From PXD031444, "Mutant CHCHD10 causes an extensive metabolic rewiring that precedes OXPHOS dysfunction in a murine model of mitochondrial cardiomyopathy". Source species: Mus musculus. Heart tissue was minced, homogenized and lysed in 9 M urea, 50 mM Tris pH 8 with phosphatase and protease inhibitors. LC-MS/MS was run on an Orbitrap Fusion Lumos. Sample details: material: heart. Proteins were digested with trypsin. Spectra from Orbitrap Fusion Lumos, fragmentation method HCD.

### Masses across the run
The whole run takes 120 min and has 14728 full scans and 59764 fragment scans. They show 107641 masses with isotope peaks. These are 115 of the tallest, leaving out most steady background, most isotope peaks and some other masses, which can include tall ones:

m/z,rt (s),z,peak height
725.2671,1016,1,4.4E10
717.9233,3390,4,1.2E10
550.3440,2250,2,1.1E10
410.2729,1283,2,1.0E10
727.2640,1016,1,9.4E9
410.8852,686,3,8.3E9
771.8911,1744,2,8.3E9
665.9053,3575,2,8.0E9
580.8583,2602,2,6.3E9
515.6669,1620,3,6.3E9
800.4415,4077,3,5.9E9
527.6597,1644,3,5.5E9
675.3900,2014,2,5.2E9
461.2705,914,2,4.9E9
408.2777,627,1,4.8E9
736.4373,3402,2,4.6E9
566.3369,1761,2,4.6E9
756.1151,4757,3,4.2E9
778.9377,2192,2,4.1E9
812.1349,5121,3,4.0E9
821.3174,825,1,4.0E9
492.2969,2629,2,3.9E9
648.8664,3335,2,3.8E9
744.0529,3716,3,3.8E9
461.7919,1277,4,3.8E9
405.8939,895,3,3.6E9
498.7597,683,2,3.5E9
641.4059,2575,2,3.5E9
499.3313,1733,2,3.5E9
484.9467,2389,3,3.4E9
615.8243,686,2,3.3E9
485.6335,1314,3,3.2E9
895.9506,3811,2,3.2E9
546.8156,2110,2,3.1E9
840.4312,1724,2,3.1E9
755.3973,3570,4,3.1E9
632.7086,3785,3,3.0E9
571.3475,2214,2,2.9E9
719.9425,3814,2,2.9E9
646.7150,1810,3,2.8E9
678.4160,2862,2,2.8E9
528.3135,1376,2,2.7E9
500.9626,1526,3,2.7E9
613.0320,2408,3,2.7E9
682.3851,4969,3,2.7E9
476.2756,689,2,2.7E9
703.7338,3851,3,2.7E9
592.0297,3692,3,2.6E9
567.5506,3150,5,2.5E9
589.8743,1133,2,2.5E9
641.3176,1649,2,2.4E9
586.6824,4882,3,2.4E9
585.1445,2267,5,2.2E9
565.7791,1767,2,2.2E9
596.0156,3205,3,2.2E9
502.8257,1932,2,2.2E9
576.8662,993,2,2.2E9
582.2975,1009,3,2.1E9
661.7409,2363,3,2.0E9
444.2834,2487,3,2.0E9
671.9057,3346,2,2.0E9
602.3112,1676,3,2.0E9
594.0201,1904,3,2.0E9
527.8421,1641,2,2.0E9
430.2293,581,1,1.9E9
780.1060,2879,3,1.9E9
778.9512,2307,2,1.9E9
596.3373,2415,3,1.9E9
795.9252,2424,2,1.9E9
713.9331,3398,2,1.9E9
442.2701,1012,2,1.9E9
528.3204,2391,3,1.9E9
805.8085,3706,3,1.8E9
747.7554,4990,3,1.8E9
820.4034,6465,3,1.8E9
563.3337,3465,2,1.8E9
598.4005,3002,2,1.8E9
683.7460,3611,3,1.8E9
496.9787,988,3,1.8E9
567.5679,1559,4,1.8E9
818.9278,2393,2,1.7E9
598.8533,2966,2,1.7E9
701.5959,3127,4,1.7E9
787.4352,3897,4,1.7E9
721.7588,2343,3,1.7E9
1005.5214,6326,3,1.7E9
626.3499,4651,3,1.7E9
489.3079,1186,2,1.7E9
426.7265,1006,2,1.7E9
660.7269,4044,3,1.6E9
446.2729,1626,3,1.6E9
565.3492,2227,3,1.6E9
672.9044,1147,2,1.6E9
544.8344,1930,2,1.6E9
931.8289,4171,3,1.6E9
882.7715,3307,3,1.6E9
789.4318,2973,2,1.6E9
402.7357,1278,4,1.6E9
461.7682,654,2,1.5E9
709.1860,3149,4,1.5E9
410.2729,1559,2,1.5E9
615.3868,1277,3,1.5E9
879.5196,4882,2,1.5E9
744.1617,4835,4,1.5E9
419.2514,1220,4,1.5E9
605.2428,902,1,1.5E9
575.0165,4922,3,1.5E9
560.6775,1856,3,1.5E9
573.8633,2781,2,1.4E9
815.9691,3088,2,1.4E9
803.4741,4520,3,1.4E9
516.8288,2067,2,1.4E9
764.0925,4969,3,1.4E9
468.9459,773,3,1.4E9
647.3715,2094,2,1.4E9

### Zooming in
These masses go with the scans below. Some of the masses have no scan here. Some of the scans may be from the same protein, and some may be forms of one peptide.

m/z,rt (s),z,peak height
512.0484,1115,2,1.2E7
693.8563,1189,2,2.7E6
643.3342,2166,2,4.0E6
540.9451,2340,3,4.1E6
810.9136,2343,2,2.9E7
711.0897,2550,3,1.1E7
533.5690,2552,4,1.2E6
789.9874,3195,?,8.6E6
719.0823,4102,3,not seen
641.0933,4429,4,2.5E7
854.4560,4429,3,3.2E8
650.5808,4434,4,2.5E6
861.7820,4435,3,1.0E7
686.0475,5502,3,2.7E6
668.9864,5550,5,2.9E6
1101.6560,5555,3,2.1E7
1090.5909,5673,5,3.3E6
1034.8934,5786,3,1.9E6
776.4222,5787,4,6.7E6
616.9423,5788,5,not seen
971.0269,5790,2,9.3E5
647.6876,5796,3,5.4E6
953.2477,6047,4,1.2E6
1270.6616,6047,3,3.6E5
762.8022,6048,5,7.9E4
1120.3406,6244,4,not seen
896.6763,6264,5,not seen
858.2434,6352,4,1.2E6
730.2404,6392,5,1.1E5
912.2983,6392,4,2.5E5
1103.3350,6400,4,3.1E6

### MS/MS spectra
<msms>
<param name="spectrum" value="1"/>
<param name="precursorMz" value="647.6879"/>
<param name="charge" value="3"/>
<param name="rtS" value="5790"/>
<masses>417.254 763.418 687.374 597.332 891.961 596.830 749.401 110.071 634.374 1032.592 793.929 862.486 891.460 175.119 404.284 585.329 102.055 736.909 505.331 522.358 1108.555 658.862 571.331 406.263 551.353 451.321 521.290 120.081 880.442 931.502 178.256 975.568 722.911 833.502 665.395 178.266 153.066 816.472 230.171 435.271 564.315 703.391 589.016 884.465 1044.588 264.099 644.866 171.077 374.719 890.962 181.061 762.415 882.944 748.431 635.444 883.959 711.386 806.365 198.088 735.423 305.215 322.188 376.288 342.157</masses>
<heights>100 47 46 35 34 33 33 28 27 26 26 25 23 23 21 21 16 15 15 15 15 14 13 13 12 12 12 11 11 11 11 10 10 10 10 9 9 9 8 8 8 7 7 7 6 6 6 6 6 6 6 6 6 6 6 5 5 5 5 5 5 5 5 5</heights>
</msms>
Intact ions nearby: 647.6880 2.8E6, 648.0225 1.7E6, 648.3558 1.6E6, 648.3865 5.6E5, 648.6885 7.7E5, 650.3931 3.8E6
Assignment: (+304.21)-SELDMLDIREIFR
Posterior probability: 0.99
Annotation:
  102.06 imm. E
  120.08 imm. F
  175.12 y1
  305.22 tag ion
  322.19 y2
  417.25 y6²⁺
  435.27 y3
  521.29 b2
  564.32 y4
  596.83 y9²⁺
  597.33 y9²⁺ M+1
  634.37 b3
  703.39 y5-NH3
  749.40 b4
  816.47 y6-NH3
  833.50 y6
  880.44 b5
  931.50 y7-NH3
  1044.59 y8-NH3
  1108.56 b7

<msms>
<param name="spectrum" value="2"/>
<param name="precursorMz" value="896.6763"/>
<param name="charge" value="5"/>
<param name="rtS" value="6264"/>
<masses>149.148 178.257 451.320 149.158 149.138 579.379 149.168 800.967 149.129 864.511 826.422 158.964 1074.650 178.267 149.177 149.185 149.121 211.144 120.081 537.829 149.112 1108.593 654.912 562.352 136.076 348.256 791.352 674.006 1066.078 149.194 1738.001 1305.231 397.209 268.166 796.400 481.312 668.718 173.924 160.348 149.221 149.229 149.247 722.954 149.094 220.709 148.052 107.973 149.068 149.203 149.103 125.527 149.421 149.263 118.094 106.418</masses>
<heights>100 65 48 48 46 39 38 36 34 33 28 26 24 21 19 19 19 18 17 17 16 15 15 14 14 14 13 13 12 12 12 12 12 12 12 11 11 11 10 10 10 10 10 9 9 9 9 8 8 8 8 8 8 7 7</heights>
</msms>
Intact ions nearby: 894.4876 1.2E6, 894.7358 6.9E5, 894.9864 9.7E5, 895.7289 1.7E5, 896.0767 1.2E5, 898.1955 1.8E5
Assignment: (+304.21)-M(+15.99)FILDK(+304.21)VEGDTC(+57.02)SLNEFSITGSTYAPIGEVQK(+304.21) as its M+1 isotope
Posterior probability: 0.55
Annotation:
  120.08 imm. F
  136.08 imm. Y
  268.17 PIG internal
  397.21 PIGE internal
  451.32 y1
  537.83 y7²⁺
  562.35 y2-NH3
  579.38 y2
  800.97 b8²⁺
  864.51 y5
  1074.65 y7
  1108.59 b14-H2O²⁺

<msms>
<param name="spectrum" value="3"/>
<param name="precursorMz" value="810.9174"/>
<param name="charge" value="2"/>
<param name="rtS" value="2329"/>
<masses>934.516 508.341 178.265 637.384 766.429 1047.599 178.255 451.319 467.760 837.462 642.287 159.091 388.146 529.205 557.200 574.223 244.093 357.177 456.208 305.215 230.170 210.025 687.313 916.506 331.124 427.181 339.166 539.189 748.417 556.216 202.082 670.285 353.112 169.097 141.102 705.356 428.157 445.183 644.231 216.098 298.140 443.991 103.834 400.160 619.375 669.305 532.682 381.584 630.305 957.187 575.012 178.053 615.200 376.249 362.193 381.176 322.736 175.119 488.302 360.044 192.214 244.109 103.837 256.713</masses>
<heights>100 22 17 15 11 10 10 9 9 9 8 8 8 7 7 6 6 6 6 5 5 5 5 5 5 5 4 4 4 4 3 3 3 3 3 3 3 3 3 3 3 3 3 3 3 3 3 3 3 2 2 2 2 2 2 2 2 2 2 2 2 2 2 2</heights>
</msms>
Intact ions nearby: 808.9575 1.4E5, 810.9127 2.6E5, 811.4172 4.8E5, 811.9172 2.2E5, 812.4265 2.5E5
Assignment: WGSNELPAEEGK(+304.21)
Posterior probability: 0.99
Annotation:
  141.10 PA-CO internal
  159.09 imm. W
  169.10 PA internal
  202.08 SN internal
  216.10 NE-CO internal
  244.09 NE internal
  244.11 b2
  298.14 PAE internal
  305.22 tag ion
  331.12 SNE internal
  339.17 NEL-H2O internal
  357.18 NEL internal
  388.15 GSNE internal
  427.18 PAEE internal
  428.16 b4-NH3
  445.18 b4
  451.32 y1
  467.76 y6²⁺
  508.34 y2
  556.22 b5-H2O
  557.20 b5-NH3
  574.22 b5
  619.38 y3-H2O
  637.38 y3
  669.31 b6-H2O
  670.29 b6-NH3
  687.31 b6
  748.42 y4-H2O
  766.43 y4
  837.46 y5
  916.51 y6-H2O
  934.52 y6
  1047.60 y7

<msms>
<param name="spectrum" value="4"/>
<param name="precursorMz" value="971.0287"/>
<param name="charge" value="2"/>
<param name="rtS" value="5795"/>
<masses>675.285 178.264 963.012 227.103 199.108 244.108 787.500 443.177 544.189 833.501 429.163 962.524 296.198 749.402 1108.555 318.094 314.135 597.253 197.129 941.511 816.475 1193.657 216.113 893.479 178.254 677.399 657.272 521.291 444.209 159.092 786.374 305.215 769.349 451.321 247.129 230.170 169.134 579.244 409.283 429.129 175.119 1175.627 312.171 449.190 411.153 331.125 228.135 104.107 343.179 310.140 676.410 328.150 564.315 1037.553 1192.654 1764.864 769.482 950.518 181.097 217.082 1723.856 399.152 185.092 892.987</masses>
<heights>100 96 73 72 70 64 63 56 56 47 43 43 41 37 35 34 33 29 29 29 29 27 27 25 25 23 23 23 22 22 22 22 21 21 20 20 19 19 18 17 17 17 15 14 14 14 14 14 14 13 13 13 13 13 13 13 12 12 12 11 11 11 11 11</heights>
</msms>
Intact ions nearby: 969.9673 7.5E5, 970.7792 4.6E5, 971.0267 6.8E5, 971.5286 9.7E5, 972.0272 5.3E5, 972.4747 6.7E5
The same neutral mass as scan 1, in a different charge state and at about the same time. Shared peaks include scan 1's b2, b4, b7, y1, y4 and y6.
Assignment: (+304.21)-SELDMLDIREIFR
Posterior probability: 0.90
Annotation:
  175.12 y1
  305.22 tag ion
  521.29 b2
  564.32 y4
  749.40 b4
  816.48 y6-NH3
  833.50 y6
  1108.56 b7
  1175.63 y9-NH3
  1192.65 y9

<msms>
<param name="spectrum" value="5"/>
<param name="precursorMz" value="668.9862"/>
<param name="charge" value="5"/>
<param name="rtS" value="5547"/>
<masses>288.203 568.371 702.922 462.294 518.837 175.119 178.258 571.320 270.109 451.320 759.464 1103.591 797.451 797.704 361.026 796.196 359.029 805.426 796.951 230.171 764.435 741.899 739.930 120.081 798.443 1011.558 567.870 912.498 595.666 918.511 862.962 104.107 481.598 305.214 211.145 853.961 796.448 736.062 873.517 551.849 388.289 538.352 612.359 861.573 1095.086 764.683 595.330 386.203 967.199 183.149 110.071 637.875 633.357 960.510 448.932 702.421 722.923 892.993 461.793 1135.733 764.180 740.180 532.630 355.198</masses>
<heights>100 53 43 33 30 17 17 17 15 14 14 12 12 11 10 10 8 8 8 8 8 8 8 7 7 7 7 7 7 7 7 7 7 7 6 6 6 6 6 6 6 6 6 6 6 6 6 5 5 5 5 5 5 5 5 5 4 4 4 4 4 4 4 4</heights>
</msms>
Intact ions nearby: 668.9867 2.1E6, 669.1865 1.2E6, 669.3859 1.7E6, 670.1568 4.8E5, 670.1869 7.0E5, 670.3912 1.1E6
Assignment: (+304.21)-AK(+304.21)DIVPGDIVEIAVGDK(+304.21)VPADIR and a calcium ion in place of two protons (+37.947 Da), position not fixed by the fragments
Posterior probability: 0.90
Annotation:
  175.12 y1
  270.11 PGD internal
  288.20 y2
  305.21 tag ion
  386.20 y3-NH3
  462.29 b3²⁺
  518.84 b4²⁺
  532.63 y12³⁺
  551.85 y7²⁺
  568.37 b5²⁺
  571.32 y5
  702.92 b8²⁺
  736.06 y18³⁺
  741.90 y11²⁺
  759.46 b9²⁺
  798.44 y12²⁺
  853.96 y13-H2O²⁺
  862.96 y13²⁺
  873.52 b11²⁺
  912.50 y14²⁺
  1095.09 y18-NH3²⁺
  1103.59 y18²⁺
  1135.73 b5

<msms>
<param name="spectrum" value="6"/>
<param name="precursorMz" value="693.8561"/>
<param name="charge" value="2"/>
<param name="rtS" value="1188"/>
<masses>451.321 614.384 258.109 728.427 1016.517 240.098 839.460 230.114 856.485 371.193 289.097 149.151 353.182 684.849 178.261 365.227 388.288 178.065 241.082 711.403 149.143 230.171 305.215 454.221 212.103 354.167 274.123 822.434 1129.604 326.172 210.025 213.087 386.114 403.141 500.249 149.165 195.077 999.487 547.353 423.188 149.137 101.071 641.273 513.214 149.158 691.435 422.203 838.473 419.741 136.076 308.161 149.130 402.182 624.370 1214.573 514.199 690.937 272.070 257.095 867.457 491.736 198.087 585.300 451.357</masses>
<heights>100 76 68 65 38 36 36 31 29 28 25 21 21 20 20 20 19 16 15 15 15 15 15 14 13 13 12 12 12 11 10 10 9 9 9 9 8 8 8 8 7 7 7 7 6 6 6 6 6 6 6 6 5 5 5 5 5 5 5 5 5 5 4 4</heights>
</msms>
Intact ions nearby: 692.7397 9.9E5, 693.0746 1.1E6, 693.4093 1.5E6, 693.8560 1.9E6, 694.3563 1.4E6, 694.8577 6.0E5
Assignment: QEIC(+57.02)QNYK(+304.21)
Posterior probability: 0.99
Annotation:
  101.07 a1
  136.08 imm. Y
  230.11 a2
  240.10 b2-H2O
  241.08 b2-NH3
  258.11 b2
  274.12 IC(+57.02) internal
  289.10 C(+57.02)Q internal
  305.22 tag ion
  353.18 b3-H2O
  354.17 b3-NH3
  371.19 b3
  402.18 IC(+57.02)Q internal
  403.14 C(+57.02)QN internal
  451.32 y1
  500.25 y5-NH3²⁺
  513.21 b4-H2O
  514.20 b4-NH3
  614.38 y2
  641.27 b5-H2O
  684.85 precursor-H2O²⁺
  711.40 y3-NH3
  728.43 y3
  838.47 y4-H2O
  839.46 y4-NH3
  856.49 y4
  999.49 y5-NH3
  1016.52 y5
  1129.60 y6

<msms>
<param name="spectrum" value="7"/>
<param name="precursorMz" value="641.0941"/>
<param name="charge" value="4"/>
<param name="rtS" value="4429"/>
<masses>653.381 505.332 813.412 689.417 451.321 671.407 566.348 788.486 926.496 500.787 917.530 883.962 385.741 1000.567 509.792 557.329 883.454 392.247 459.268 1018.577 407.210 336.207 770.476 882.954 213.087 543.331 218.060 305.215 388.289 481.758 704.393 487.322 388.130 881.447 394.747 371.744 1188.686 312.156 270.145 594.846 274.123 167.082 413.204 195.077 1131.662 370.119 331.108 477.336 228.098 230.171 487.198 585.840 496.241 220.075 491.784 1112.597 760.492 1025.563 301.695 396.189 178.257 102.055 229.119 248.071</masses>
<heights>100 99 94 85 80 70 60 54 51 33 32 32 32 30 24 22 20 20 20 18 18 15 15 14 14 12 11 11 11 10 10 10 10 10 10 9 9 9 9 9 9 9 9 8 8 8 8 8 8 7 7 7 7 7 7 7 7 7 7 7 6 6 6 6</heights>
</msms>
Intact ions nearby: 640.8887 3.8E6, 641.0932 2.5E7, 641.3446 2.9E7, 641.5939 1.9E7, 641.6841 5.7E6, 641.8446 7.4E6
Assignment: (+304.21)-SLPSVETLGC(+57.02)TSVIC(+57.02)SDK(+304.21)
Posterior probability: 0.99
Annotation:
  102.06 imm. E
  218.06 GC(+57.02) internal
  220.08 C(+57.02)S-CO internal
  229.12 VE internal
  248.07 C(+57.02)S internal
  274.12 IC(+57.02) internal
  305.22 tag ion
  392.25 b1
  407.21 y4²⁺
  413.20 PSVE internal
  451.32 y1
  477.34 a2
  487.32 b2-H2O
  505.33 b2
  566.35 y2
  653.38 y3
  671.41 b4-H2O
  689.42 b4
  760.49 a5
  770.48 b5-H2O
  788.49 b5
  813.41 y4
  917.53 b6
  926.50 y5
  1000.57 b7-H2O
  1018.58 b7
  1025.56 y6
  1112.60 y7
  1131.66 b8
  1188.69 b9

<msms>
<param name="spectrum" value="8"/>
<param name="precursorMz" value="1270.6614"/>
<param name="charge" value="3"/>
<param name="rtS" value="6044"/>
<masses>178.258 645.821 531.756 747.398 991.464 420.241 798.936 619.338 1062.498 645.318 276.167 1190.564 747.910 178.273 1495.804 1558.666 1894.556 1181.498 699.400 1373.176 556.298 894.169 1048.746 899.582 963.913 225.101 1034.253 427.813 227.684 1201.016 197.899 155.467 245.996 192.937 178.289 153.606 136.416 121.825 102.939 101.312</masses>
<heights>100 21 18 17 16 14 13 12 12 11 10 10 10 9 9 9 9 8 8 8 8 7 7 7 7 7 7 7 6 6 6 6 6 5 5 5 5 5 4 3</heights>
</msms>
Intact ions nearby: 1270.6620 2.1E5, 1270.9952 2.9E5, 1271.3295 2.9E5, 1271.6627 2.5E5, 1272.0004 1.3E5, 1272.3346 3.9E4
Assignment: (+304.21)-DQAQEDAQVAAEILEIADTPSGDK(+304.21)TSLETR
Posterior probability: 0.90
Annotation:
  276.17 y2
  420.24 b1
  619.34 b3
  747.40 b4
  747.91 y11²⁺
  991.46 b6
  1062.50 b7
  1190.56 b8

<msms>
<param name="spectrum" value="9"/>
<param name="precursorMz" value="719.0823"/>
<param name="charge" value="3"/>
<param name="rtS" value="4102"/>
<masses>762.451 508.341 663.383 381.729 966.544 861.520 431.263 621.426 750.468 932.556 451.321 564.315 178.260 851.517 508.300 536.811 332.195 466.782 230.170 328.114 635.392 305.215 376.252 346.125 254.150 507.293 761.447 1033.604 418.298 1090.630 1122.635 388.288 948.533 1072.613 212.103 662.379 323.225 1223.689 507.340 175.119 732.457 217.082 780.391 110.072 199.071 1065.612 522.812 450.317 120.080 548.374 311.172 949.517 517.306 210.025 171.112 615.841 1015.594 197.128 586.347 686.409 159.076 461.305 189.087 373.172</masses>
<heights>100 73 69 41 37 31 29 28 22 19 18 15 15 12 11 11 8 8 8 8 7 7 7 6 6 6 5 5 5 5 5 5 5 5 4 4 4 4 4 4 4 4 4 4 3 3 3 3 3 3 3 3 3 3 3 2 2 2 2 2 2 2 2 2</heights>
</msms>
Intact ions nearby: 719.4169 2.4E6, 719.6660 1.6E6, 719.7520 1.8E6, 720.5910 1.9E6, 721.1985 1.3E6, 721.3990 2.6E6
Assignment: (+304.21)-AMGVVVATGVN(+0.98)TEIGK(+304.21)
Posterior probability: 0.99
Annotation:
  159.08 TG internal
  171.11 VA internal
  189.09 N(+0.98)T-CO internal
  199.07 N(+0.98)T-H2O internal
  217.08 N(+0.98)T internal
  305.22 tag ion
  328.11 N(+0.98)TE-H2O internal
  346.13 N(+0.98)TE internal
  373.17 TGVN(+0.98) internal
  376.25 b1
  451.32 y1
  507.29 b2
  508.34 y2
  564.32 b3
  621.43 y3
  635.39 a4
  663.38 b4
  732.46 y4-H2O
  750.47 y4
  762.45 b5
  851.52 y5
  861.52 b6
  932.56 b7
  948.53 y6-H2O
  949.52 y6-NH3
  966.54 y6
  1015.59 b8-H2O
  1033.60 b8
  1065.61 y7
  1072.61 b9-H2O
  1090.63 b9
  1122.64 y8
  1223.69 y9

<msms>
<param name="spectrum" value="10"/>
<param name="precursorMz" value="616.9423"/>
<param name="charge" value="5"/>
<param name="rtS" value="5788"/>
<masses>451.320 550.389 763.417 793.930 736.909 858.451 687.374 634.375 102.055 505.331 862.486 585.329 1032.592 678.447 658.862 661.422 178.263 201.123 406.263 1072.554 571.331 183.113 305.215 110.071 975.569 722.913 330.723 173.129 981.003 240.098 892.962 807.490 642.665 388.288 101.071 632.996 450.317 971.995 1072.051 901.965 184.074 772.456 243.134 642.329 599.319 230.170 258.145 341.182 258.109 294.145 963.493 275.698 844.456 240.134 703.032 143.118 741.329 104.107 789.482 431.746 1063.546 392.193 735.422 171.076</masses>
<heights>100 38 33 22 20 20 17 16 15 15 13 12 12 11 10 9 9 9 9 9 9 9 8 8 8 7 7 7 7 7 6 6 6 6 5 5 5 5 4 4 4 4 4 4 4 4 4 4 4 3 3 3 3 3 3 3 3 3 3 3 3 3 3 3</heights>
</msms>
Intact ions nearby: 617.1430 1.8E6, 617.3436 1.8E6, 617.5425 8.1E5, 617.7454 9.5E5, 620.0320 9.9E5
Assignment: (+304.21)-TVEEVLGHFGVNESTGLSLEQVK(+304.21)
Posterior probability: 0.99
Annotation:
  101.07 imm. Q
  102.06 imm. E
  110.07 imm. H
  173.13 LS-CO internal
  183.11 LS-H2O internal
  201.12 LS internal
  240.10 EQ-H2O internal
  240.13 GLS-H2O internal
  243.13 LE internal
  258.11 EQ internal
  258.15 GLS internal
  275.70 y2²⁺
  305.22 tag ion
  406.26 b1
  451.32 y1
  505.33 b2
  550.39 y2
  585.33 b8²⁺
  634.38 b3
  658.86 b9²⁺
  661.42 y3-NH3
  678.45 y3
  687.37 b10²⁺
  735.42 a4
  736.91 b11²⁺
  763.42 b4
  789.48 y4-H2O
  793.93 b12²⁺
  807.49 y4
  858.45 b13²⁺
  862.49 b5
  892.96 b14-H2O²⁺
  901.97 b14²⁺
  972.00 b16-H2O²⁺
  975.57 b6
  981.00 b16²⁺
  1032.59 b7
  1072.05 b18-H2O²⁺
  1072.55 b18-NH3²⁺

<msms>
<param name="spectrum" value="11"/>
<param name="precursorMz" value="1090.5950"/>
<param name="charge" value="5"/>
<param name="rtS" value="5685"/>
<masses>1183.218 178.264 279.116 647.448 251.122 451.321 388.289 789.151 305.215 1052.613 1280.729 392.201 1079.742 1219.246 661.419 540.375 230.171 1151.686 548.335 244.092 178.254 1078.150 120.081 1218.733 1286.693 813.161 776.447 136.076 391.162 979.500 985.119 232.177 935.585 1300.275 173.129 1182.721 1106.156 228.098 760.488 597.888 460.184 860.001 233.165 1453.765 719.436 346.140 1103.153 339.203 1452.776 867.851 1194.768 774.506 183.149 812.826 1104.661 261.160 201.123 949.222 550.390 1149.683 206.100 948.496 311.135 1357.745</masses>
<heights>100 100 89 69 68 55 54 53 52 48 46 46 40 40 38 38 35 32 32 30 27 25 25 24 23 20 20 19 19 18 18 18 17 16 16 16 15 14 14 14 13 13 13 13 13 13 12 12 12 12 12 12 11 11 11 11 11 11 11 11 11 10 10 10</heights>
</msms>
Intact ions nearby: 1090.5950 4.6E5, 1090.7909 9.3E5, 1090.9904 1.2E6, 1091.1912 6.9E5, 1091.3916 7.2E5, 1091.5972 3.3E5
Assignment: MFILDK(+304.21)VEGDTC(+57.02)SLNEFSITGSTYAPIGEVQK(+304.21)DDK(+304.21)PVK(+304.21)
Posterior probability: 0.90
Annotation:
  120.08 imm. F
  136.08 imm. Y
  173.13 SL-CO internal
  201.12 SL internal
  233.17 FI-CO internal
  244.09 NE internal
  251.12 a2
  261.16 FI internal
  279.12 b2
  305.22 tag ion
  339.20 APIG internal
  391.16 NEF internal
  392.20 b3
  451.32 y1
  540.38 y4²⁺
  548.34 DK(+304.21) internal
  550.39 y2
  597.89 y5²⁺
  647.45 y3
  661.42 LDK(+304.21) internal
  760.49 LDK(+304.21)V internal
  774.51 ILDK(+304.21) internal
  776.45 DK(+304.21)VE internal
  789.15 y13³⁺
  812.83 y14³⁺
  813.16 y14³⁺ M+1
  935.59 y8²⁺
  985.12 y9²⁺
  1052.61 b6
  1078.15 y11²⁺
  1079.74 y4
  1151.69 b7
  1183.22 y13²⁺
  1194.77 y5
  1218.73 y14²⁺
  1280.73 b8
  1300.28 y15²⁺
  1452.78 b10

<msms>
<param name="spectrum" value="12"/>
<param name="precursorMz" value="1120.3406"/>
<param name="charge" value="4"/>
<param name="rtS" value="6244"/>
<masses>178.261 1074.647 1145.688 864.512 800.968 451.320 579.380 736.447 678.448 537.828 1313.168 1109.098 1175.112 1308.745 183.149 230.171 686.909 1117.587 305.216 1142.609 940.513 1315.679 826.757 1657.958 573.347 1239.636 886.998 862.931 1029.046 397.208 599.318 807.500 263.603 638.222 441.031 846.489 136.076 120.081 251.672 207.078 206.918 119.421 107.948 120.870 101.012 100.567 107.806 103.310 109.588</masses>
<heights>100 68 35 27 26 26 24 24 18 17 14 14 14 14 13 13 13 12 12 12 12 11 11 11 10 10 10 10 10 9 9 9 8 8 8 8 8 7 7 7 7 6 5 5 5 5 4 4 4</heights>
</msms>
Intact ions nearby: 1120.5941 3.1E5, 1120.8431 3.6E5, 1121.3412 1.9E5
Assignment: (+304.21)-M(+15.99)FILDK(+304.21)VEGDTC(+57.02)SLNEFSITGSTYAPIGEVQK(+304.21)
Posterior probability: 0.99
Annotation:
  120.08 imm. F
  136.08 imm. Y
  305.22 tag ion
  397.21 PIGE internal
  451.32 y1
  537.83 y7²⁺
  573.35 y8²⁺
  579.38 y2
  599.32 b2
  678.45 y3
  686.91 b6²⁺
  736.45 b7²⁺
  800.97 b8²⁺
  807.50 y4
  864.51 y5
  887.00 b10²⁺
  940.51 b5
  1074.65 y7
  1117.59 b14²⁺
  1145.69 y8
  1308.75 y9
  1657.96 b9

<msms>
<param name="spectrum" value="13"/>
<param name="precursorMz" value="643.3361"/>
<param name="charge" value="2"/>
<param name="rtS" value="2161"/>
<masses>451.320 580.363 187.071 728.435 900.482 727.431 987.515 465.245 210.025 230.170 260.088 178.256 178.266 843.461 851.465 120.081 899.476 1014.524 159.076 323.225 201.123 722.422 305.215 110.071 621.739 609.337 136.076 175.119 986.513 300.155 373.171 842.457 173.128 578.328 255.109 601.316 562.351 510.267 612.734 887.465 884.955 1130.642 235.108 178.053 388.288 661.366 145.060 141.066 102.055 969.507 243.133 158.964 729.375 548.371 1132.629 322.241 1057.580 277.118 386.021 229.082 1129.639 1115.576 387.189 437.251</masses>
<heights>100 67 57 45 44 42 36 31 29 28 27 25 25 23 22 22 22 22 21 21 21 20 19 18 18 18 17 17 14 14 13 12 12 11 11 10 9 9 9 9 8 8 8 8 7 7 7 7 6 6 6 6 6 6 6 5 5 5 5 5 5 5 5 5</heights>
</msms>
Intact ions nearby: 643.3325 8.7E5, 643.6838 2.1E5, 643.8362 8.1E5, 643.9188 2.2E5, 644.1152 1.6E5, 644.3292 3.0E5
Assignment: GELSGDFEK(+304.21)
Posterior probability: 0.99
Annotation:
  102.06 imm. E
  120.08 imm. F
  159.08 a2
  187.07 b2
  260.09 SGD internal
  300.16 b3
  305.22 tag ion
  373.17 LSGD internal
  387.19 b4
  451.32 y1
  562.35 y2-H2O
  580.36 y2
  727.43 y3
  842.46 y4
  899.48 y5
  986.51 y6

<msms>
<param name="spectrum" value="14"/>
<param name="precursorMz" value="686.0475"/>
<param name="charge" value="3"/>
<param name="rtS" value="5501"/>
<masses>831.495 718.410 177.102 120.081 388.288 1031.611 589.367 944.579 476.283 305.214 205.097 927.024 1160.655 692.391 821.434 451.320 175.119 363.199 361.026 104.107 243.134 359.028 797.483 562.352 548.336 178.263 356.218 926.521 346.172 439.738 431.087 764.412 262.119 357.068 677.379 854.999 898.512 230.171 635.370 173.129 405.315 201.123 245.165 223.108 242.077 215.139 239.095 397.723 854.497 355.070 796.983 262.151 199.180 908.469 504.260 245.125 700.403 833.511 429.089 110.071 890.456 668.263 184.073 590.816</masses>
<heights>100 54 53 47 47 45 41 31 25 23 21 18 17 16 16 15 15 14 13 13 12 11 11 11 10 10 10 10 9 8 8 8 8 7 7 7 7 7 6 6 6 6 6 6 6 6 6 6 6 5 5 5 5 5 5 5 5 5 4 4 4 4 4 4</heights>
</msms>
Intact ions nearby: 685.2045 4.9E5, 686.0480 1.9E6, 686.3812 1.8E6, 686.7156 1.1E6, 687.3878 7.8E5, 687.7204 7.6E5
Assignment: GFGSDK(+304.21)ESILELITSR
Posterior probability: 0.99
Annotation:
  120.08 imm. F
  173.13 SI-CO internal
  175.12 y1
  177.10 a2
  201.12 SI internal
  205.10 b2
  215.14 IT internal
  243.13 LE internal
  245.13 y2-NH3
  262.12 b3
  262.15 y2
  305.21 tag ion
  346.17 y3-NH3
  356.22 ILE internal
  363.20 y3
  439.74 b6-H2O²⁺
  476.28 y4
  504.26 b7-H2O²⁺
  548.34 DK(+304.21) internal
  562.35 K(+304.21)E internal
  589.37 y5
  635.37 SDK(+304.21) internal
  677.38 DK(+304.21)E internal
  692.39 GSDK(+304.21) internal
  700.40 y6-H2O
  718.41 y6
  764.41 SDK(+304.21)E internal
  796.98 y11²⁺
  831.50 y7
  854.50 y12²⁺
  855.00 y12²⁺ M+1
  926.52 y14²⁺
  927.02 y14²⁺ M+1
  944.58 y8
  1031.61 y9
  1160.66 y10

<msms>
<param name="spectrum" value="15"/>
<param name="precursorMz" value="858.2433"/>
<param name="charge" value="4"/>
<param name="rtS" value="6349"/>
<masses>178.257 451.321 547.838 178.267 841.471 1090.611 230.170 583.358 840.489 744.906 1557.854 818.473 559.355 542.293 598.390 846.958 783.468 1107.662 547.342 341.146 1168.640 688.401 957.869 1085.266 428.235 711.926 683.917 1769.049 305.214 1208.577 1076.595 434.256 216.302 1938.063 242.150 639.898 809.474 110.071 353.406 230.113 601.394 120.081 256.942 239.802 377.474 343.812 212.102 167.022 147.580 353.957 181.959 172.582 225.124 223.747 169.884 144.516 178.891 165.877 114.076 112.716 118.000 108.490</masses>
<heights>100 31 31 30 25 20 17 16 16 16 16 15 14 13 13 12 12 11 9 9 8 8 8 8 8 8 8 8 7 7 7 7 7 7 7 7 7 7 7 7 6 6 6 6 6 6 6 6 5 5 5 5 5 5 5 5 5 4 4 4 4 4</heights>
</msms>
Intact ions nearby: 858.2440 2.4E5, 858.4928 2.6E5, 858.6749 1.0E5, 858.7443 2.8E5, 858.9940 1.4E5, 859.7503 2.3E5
Assignment: (+304.21)-EIK(+304.21)DAISGVGTDEK(+304.21)C(+57.02)LIEILASR
Posterior probability: 0.90
Annotation:
  305.21 tag ion
  434.26 b1
  547.34 b2
  547.84 b4²⁺
  559.36 y5
  583.36 b5²⁺
  639.90 b6²⁺
  688.40 y6
  711.93 b8²⁺
  783.47 y7-H2O
  809.47 y11-H2O²⁺
  818.47 y11²⁺
  840.49 b11²⁺
  957.87 b18³⁺
  1168.64 y19²⁺

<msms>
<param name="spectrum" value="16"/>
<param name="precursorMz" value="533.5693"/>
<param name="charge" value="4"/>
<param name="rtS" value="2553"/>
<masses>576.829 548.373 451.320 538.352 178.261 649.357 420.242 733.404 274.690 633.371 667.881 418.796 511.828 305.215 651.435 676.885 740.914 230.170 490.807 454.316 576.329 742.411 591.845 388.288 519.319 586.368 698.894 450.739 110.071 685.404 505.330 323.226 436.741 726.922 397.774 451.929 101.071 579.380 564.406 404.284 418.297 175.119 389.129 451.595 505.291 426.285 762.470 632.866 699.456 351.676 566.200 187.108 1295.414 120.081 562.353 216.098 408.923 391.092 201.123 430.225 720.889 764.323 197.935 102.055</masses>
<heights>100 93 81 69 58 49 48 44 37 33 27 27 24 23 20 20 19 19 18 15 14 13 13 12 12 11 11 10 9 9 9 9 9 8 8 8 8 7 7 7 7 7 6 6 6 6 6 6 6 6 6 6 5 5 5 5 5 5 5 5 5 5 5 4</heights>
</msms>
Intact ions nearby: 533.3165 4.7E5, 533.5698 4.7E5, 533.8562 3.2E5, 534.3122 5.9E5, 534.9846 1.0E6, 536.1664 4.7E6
Assignment: (+304.21)-GK(+304.21)GEGDLSQLSK(+304.21)
Posterior probability: 0.99
Annotation:
  101.07 imm. Q
  102.06 imm. E
  305.22 tag ion
  397.77 b2²⁺
  426.29 b3²⁺
  451.32 y1
  490.81 b4²⁺
  519.32 b5²⁺
  538.35 y2
  576.33 y8²⁺
  576.83 b6²⁺
  633.37 b7²⁺
  651.44 y3
  667.88 b8-H2O²⁺
  676.89 b8²⁺
  740.91 b9²⁺
  762.47 y4-NH3

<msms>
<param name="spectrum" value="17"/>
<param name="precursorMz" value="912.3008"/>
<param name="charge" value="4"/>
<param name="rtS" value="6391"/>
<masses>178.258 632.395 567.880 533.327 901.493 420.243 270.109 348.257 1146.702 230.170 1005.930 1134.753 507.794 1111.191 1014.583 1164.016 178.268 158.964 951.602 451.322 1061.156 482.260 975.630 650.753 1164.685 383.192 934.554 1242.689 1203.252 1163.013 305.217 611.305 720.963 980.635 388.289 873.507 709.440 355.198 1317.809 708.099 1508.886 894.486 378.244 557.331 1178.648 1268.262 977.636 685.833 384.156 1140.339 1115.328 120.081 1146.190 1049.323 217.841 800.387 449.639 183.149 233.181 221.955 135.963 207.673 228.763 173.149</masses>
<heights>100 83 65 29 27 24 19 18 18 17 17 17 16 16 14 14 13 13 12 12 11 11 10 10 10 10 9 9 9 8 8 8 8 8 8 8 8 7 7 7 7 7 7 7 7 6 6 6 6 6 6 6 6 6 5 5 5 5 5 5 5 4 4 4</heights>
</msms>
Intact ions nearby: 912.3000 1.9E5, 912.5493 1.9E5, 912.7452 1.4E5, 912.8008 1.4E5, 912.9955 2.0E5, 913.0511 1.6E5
Assignment: (+304.21)-DIVPGDIVEIAVGDK(+304.21)VPADIRLTSIK(+304.21)
Posterior probability: 0.90
Annotation:
  270.11 PGD internal
  305.22 tag ion
  383.19 PGDI internal
  420.24 b1
  451.32 y1
  482.26 PGDIV internal
  533.33 b2
  567.88 y7²⁺
  611.31 PGDIVE internal
  632.40 b3
  709.44 y10²⁺
  873.51 a6
  901.49 b6
  1014.58 b7
  1061.16 y14²⁺
  1134.75 y7
  1146.19 y16²⁺
  1242.69 b9

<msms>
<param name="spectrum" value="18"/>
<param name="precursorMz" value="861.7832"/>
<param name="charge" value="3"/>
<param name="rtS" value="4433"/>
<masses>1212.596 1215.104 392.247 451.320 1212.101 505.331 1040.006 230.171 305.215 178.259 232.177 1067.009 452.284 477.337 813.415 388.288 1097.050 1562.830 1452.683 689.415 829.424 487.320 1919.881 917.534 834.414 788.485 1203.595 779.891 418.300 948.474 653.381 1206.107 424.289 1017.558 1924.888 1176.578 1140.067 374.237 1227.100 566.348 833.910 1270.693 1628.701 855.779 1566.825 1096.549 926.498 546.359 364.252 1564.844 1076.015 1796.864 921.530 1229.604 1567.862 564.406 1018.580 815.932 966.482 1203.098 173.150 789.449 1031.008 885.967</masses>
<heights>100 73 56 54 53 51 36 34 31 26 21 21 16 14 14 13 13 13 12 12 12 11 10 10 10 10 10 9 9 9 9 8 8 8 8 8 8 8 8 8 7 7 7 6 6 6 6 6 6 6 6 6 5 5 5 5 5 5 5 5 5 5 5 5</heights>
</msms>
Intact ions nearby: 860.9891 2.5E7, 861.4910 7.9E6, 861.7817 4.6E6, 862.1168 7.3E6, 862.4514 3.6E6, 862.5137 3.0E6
Assignment: no peptide assigned

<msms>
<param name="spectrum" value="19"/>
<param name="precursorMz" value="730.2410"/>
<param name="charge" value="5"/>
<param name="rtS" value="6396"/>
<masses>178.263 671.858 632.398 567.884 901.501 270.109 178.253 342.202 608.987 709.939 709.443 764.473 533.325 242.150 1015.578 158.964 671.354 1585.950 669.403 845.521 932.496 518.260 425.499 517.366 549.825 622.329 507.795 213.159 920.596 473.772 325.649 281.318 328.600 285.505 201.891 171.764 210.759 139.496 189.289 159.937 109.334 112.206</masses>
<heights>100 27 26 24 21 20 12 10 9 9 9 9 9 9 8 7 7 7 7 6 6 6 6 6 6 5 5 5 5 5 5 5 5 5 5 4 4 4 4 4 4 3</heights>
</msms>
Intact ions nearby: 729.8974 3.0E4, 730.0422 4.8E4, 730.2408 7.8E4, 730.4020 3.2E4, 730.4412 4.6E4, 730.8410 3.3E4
Assignment: (+304.21)-DIVPGDIVEIAVGDK(+304.21)VPADIRLTSIK(+304.21) as its M+1 isotope
Posterior probability: 0.60
Annotation:
  270.11 PGD internal
  533.33 b2
  567.88 y7²⁺
  632.40 b3
  709.44 y10²⁺
  709.94 y10²⁺ M+1
  764.47 y16³⁺
  901.50 b6

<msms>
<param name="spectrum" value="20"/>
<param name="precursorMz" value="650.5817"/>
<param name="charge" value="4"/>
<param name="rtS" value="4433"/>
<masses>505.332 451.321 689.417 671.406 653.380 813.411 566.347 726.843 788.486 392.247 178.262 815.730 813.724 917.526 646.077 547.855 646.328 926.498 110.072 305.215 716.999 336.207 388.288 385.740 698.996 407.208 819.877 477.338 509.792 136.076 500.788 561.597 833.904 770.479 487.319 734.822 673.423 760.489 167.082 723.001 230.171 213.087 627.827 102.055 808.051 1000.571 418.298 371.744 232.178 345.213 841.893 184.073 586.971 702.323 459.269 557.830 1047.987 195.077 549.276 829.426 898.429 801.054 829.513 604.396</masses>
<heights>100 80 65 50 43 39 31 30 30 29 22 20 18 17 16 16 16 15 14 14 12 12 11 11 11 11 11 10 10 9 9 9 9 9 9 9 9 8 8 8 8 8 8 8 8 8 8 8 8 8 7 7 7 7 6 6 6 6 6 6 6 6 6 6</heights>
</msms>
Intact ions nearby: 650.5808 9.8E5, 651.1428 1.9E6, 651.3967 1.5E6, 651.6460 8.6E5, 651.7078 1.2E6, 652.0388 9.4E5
Assignment: unassigned

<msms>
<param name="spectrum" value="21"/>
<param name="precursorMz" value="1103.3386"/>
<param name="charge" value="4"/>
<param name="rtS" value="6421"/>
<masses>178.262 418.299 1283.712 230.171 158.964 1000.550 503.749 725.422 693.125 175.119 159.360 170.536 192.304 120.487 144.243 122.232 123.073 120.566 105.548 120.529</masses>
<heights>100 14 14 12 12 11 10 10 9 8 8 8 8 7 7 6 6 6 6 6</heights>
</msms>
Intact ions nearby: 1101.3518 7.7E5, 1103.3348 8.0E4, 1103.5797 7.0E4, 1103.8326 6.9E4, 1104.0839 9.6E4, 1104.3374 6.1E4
Assignment: none found

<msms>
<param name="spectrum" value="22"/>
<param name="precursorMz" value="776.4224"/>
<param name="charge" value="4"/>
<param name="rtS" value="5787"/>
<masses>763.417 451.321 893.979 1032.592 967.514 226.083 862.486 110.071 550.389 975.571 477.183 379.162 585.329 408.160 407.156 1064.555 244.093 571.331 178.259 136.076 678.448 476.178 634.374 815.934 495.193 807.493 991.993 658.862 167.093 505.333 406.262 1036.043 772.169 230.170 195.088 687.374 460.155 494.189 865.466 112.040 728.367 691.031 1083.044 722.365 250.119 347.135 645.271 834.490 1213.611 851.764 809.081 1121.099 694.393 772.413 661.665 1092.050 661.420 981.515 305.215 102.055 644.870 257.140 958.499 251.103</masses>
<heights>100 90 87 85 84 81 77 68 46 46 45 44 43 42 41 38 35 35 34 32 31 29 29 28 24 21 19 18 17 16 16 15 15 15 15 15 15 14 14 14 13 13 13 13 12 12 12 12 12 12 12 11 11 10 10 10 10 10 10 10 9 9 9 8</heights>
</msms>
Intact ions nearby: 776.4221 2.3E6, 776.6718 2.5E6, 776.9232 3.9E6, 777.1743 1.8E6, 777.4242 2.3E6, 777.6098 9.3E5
Compared with scan 10, this peptide measures about 21.99 Da heavier. Recurring here: that scan's b7, b8²⁺, b9²⁺, b10²⁺, y1, y2, y3 and y4. Shifted by that mass, divided by the ion's charge: that scan's b16²⁺ to 991.99.
Assignment: (+304.21)-TVEEVLGHFGVNESTGLSLEQVK(+304.21) with a sodium ion in place of a proton (+21.982 Da) (unlocalised)
Posterior probability: 0.90
Annotation:
  102.06 imm. E
  110.07 imm. H
  167.09 GH-CO internal
  195.09 GH internal
  305.22 tag ion
  406.26 b1
  451.32 y1
  505.33 b2
  550.39 y2
  585.33 b8²⁺
  634.37 b3
  658.86 b9²⁺
  661.42 y3-NH3
  678.45 y3
  687.37 b10²⁺
  691.03 y16³⁺
  763.42 b4
  772.17 precursor-NH3⁴⁺
  807.49 y4
  815.93 y12²⁺
  834.49 a5
  862.49 b5
  865.47 y13²⁺
  893.98 y14²⁺
  967.51 y15²⁺
  975.57 b6
  991.99 b16²⁺
  1032.59 b7
  1036.04 y16²⁺
  1064.56 y17²⁺
  1083.04 b18-H2O²⁺
  1092.05 b18²⁺
  1121.10 y18²⁺

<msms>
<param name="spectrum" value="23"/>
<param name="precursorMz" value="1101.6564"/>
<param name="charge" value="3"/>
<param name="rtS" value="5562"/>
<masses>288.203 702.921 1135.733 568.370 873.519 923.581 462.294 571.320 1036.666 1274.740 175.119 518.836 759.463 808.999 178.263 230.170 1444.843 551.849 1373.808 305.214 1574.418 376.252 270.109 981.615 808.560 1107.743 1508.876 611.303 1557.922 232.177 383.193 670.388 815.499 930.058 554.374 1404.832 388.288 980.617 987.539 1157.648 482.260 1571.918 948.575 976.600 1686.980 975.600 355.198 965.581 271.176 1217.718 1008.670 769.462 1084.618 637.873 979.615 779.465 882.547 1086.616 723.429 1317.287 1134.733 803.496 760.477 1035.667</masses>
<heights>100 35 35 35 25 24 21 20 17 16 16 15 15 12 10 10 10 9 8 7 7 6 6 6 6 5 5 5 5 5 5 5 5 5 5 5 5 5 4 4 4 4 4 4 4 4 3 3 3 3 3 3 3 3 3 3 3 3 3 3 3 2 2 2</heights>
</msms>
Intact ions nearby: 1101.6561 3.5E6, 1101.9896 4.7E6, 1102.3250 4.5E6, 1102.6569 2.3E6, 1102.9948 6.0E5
Against scan 5, this peptide measures about 37.95 Da lighter. Shared peaks include that scan's b5²⁺, b8²⁺, b9²⁺, b11²⁺, y1, y2, y5 and y7²⁺. Shifted by that mass, divided by the ion's charge: that scan's y12²⁺ to 779.47, y18²⁺ to 1084.62.
Assignment: (+304.21)-AK(+304.21)DIVPGDIVEIAVGDK(+304.21)VPADIR
Posterior probability: 0.99
Annotation:
  175.12 y1
  270.11 PGD internal
  271.18 y2-NH3
  288.20 y2
  305.21 tag ion
  376.25 b1
  383.19 PGDI internal
  462.29 b3²⁺
  482.26 PGDIV internal
  518.84 b4²⁺
  551.85 y7²⁺
  568.37 b5²⁺
  571.32 y5
  611.30 PGDIVE internal
  637.87 y9²⁺
  670.39 y6
  702.92 b8²⁺
  759.46 b9²⁺
  779.47 y12²⁺
  808.56 b2
  809.00 b10²⁺
  873.52 b11²⁺
  923.58 b3
  930.06 b12²⁺
  965.58 b13²⁺
  1008.67 a4
  1036.67 b4
  1084.62 y18²⁺
  1107.74 a5
  1135.73 b5
  1217.72 y8
  1274.74 y9
  1317.29 b17²⁺
  1373.81 y10
  1404.83 b8
  1444.84 y11
  1557.92 y12
  1686.98 y13

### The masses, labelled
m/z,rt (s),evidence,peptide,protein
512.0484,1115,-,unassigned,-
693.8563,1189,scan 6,QEIC(+57.02)QNYK(+304.21),Anxa6
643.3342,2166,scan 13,GELSGDFEK(+304.21),Anxa6
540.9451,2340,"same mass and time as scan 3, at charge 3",WGSNELPAEEGK(+304.21),Atp2a2
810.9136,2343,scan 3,WGSNELPAEEGK(+304.21),Atp2a2
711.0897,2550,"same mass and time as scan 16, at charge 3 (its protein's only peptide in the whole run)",(+304.21)-GK(+304.21)GEGDLSQLSK(+304.21),Cwc15 (rests on one peptide)
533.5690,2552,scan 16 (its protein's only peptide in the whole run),(+304.21)-GK(+304.21)GEGDLSQLSK(+304.21),Cwc15 (rests on one peptide)
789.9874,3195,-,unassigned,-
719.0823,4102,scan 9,(+304.21)-AMGVVVATGVN(+0.98)TEIGK(+304.21),Atp2a2
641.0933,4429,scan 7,(+304.21)-SLPSVETLGC(+57.02)TSVIC(+57.02)SDK(+304.21),Atp2a2 (or a close relative)
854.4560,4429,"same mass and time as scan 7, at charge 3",(+304.21)-SLPSVETLGC(+57.02)TSVIC(+57.02)SDK(+304.21),Atp2a2 (or a close relative)
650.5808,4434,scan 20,unassigned,-
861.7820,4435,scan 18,unassigned,-
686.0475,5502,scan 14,GFGSDK(+304.21)ESILELITSR,Anxa6
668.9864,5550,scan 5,"(+304.21)-AK(+304.21)DIVPGDIVEIAVGDK(+304.21)VPADIR plus a calcium ion in place of two protons (+37.947 Da), site not determined",Atp2a2
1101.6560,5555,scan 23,(+304.21)-AK(+304.21)DIVPGDIVEIAVGDK(+304.21)VPADIR,Atp2a2
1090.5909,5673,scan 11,MFILDK(+304.21)VEGDTC(+57.02)SLNEFSITGSTYAPIGEVQK(+304.21)DDK(+304.21)PVK(+304.21),Atp2a2
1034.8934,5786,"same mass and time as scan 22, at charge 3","(+304.21)-TVEEVLGHFGVNESTGLSLEQVK(+304.21), carrying a sodium ion in place of a proton (+21.982 Da) at an undetermined site",Atp2a2
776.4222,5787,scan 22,(+304.21)-TVEEVLGHFGVNESTGLSLEQVK(+304.21) with a sodium ion in place of a proton (+21.982 Da); the site is not settled,Atp2a2
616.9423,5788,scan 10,(+304.21)-TVEEVLGHFGVNESTGLSLEQVK(+304.21),Atp2a2
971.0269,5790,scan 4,(+304.21)-SELDMLDIREIFR,Anxa6
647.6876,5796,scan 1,(+304.21)-SELDMLDIREIFR,Anxa6
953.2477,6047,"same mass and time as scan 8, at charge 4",(+304.21)-DQAQEDAQVAAEILEIADTPSGDK(+304.21)TSLETR,Anxa6
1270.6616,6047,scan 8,(+304.21)-DQAQEDAQVAAEILEIADTPSGDK(+304.21)TSLETR,Anxa6
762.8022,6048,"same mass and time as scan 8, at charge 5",(+304.21)-DQAQEDAQVAAEILEIADTPSGDK(+304.21)TSLETR,Anxa6
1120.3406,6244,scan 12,(+304.21)-M(+15.99)FILDK(+304.21)VEGDTC(+57.02)SLNEFSITGSTYAPIGEVQK(+304.21),Atp2a2
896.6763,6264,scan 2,(+304.21)-M(+15.99)FILDK(+304.21)VEGDTC(+57.02)SLNEFSITGSTYAPIGEVQK(+304.21) as its M+1 isotope (uncertain),"Atp2a2, if the peptide is right"
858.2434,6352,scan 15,(+304.21)-EIK(+304.21)DAISGVGTDEK(+304.21)C(+57.02)LIEILASR,Anxa6
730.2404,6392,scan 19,(+304.21)-DIVPGDIVEIAVGDK(+304.21)VPADIRLTSIK(+304.21) as its M+1 isotope (uncertain),"Atp2a2, if the peptide is right"
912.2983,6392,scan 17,(+304.21)-DIVPGDIVEIAVGDK(+304.21)VPADIRLTSIK(+304.21),Atp2a2
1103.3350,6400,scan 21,unassigned,-

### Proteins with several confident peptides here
- Scans 1, 4, 6, 8, 13, 14 and 15: 6 peptides of Annexin A6 (Anxa6, P14824). These scans cover residues 35-50, 56-63, 100-122, 232-240, 282-294 and 517-546 of its 673 residues.
- Scans 3, 5, 7, 9, 10, 11, 12, 17, 22 and 23: 8 peptides of Sarcoplasmic/endoplasmic reticulum calcium ATPase 2 (Atp2a2, O55143). These scans cover residues 8-30, 36-47, 142-169, 219-234, 335-352 and 366-403 of its 1044 residues. 1 of the peptides could also come from a close relative. Scans 2 and 19 may belong here too.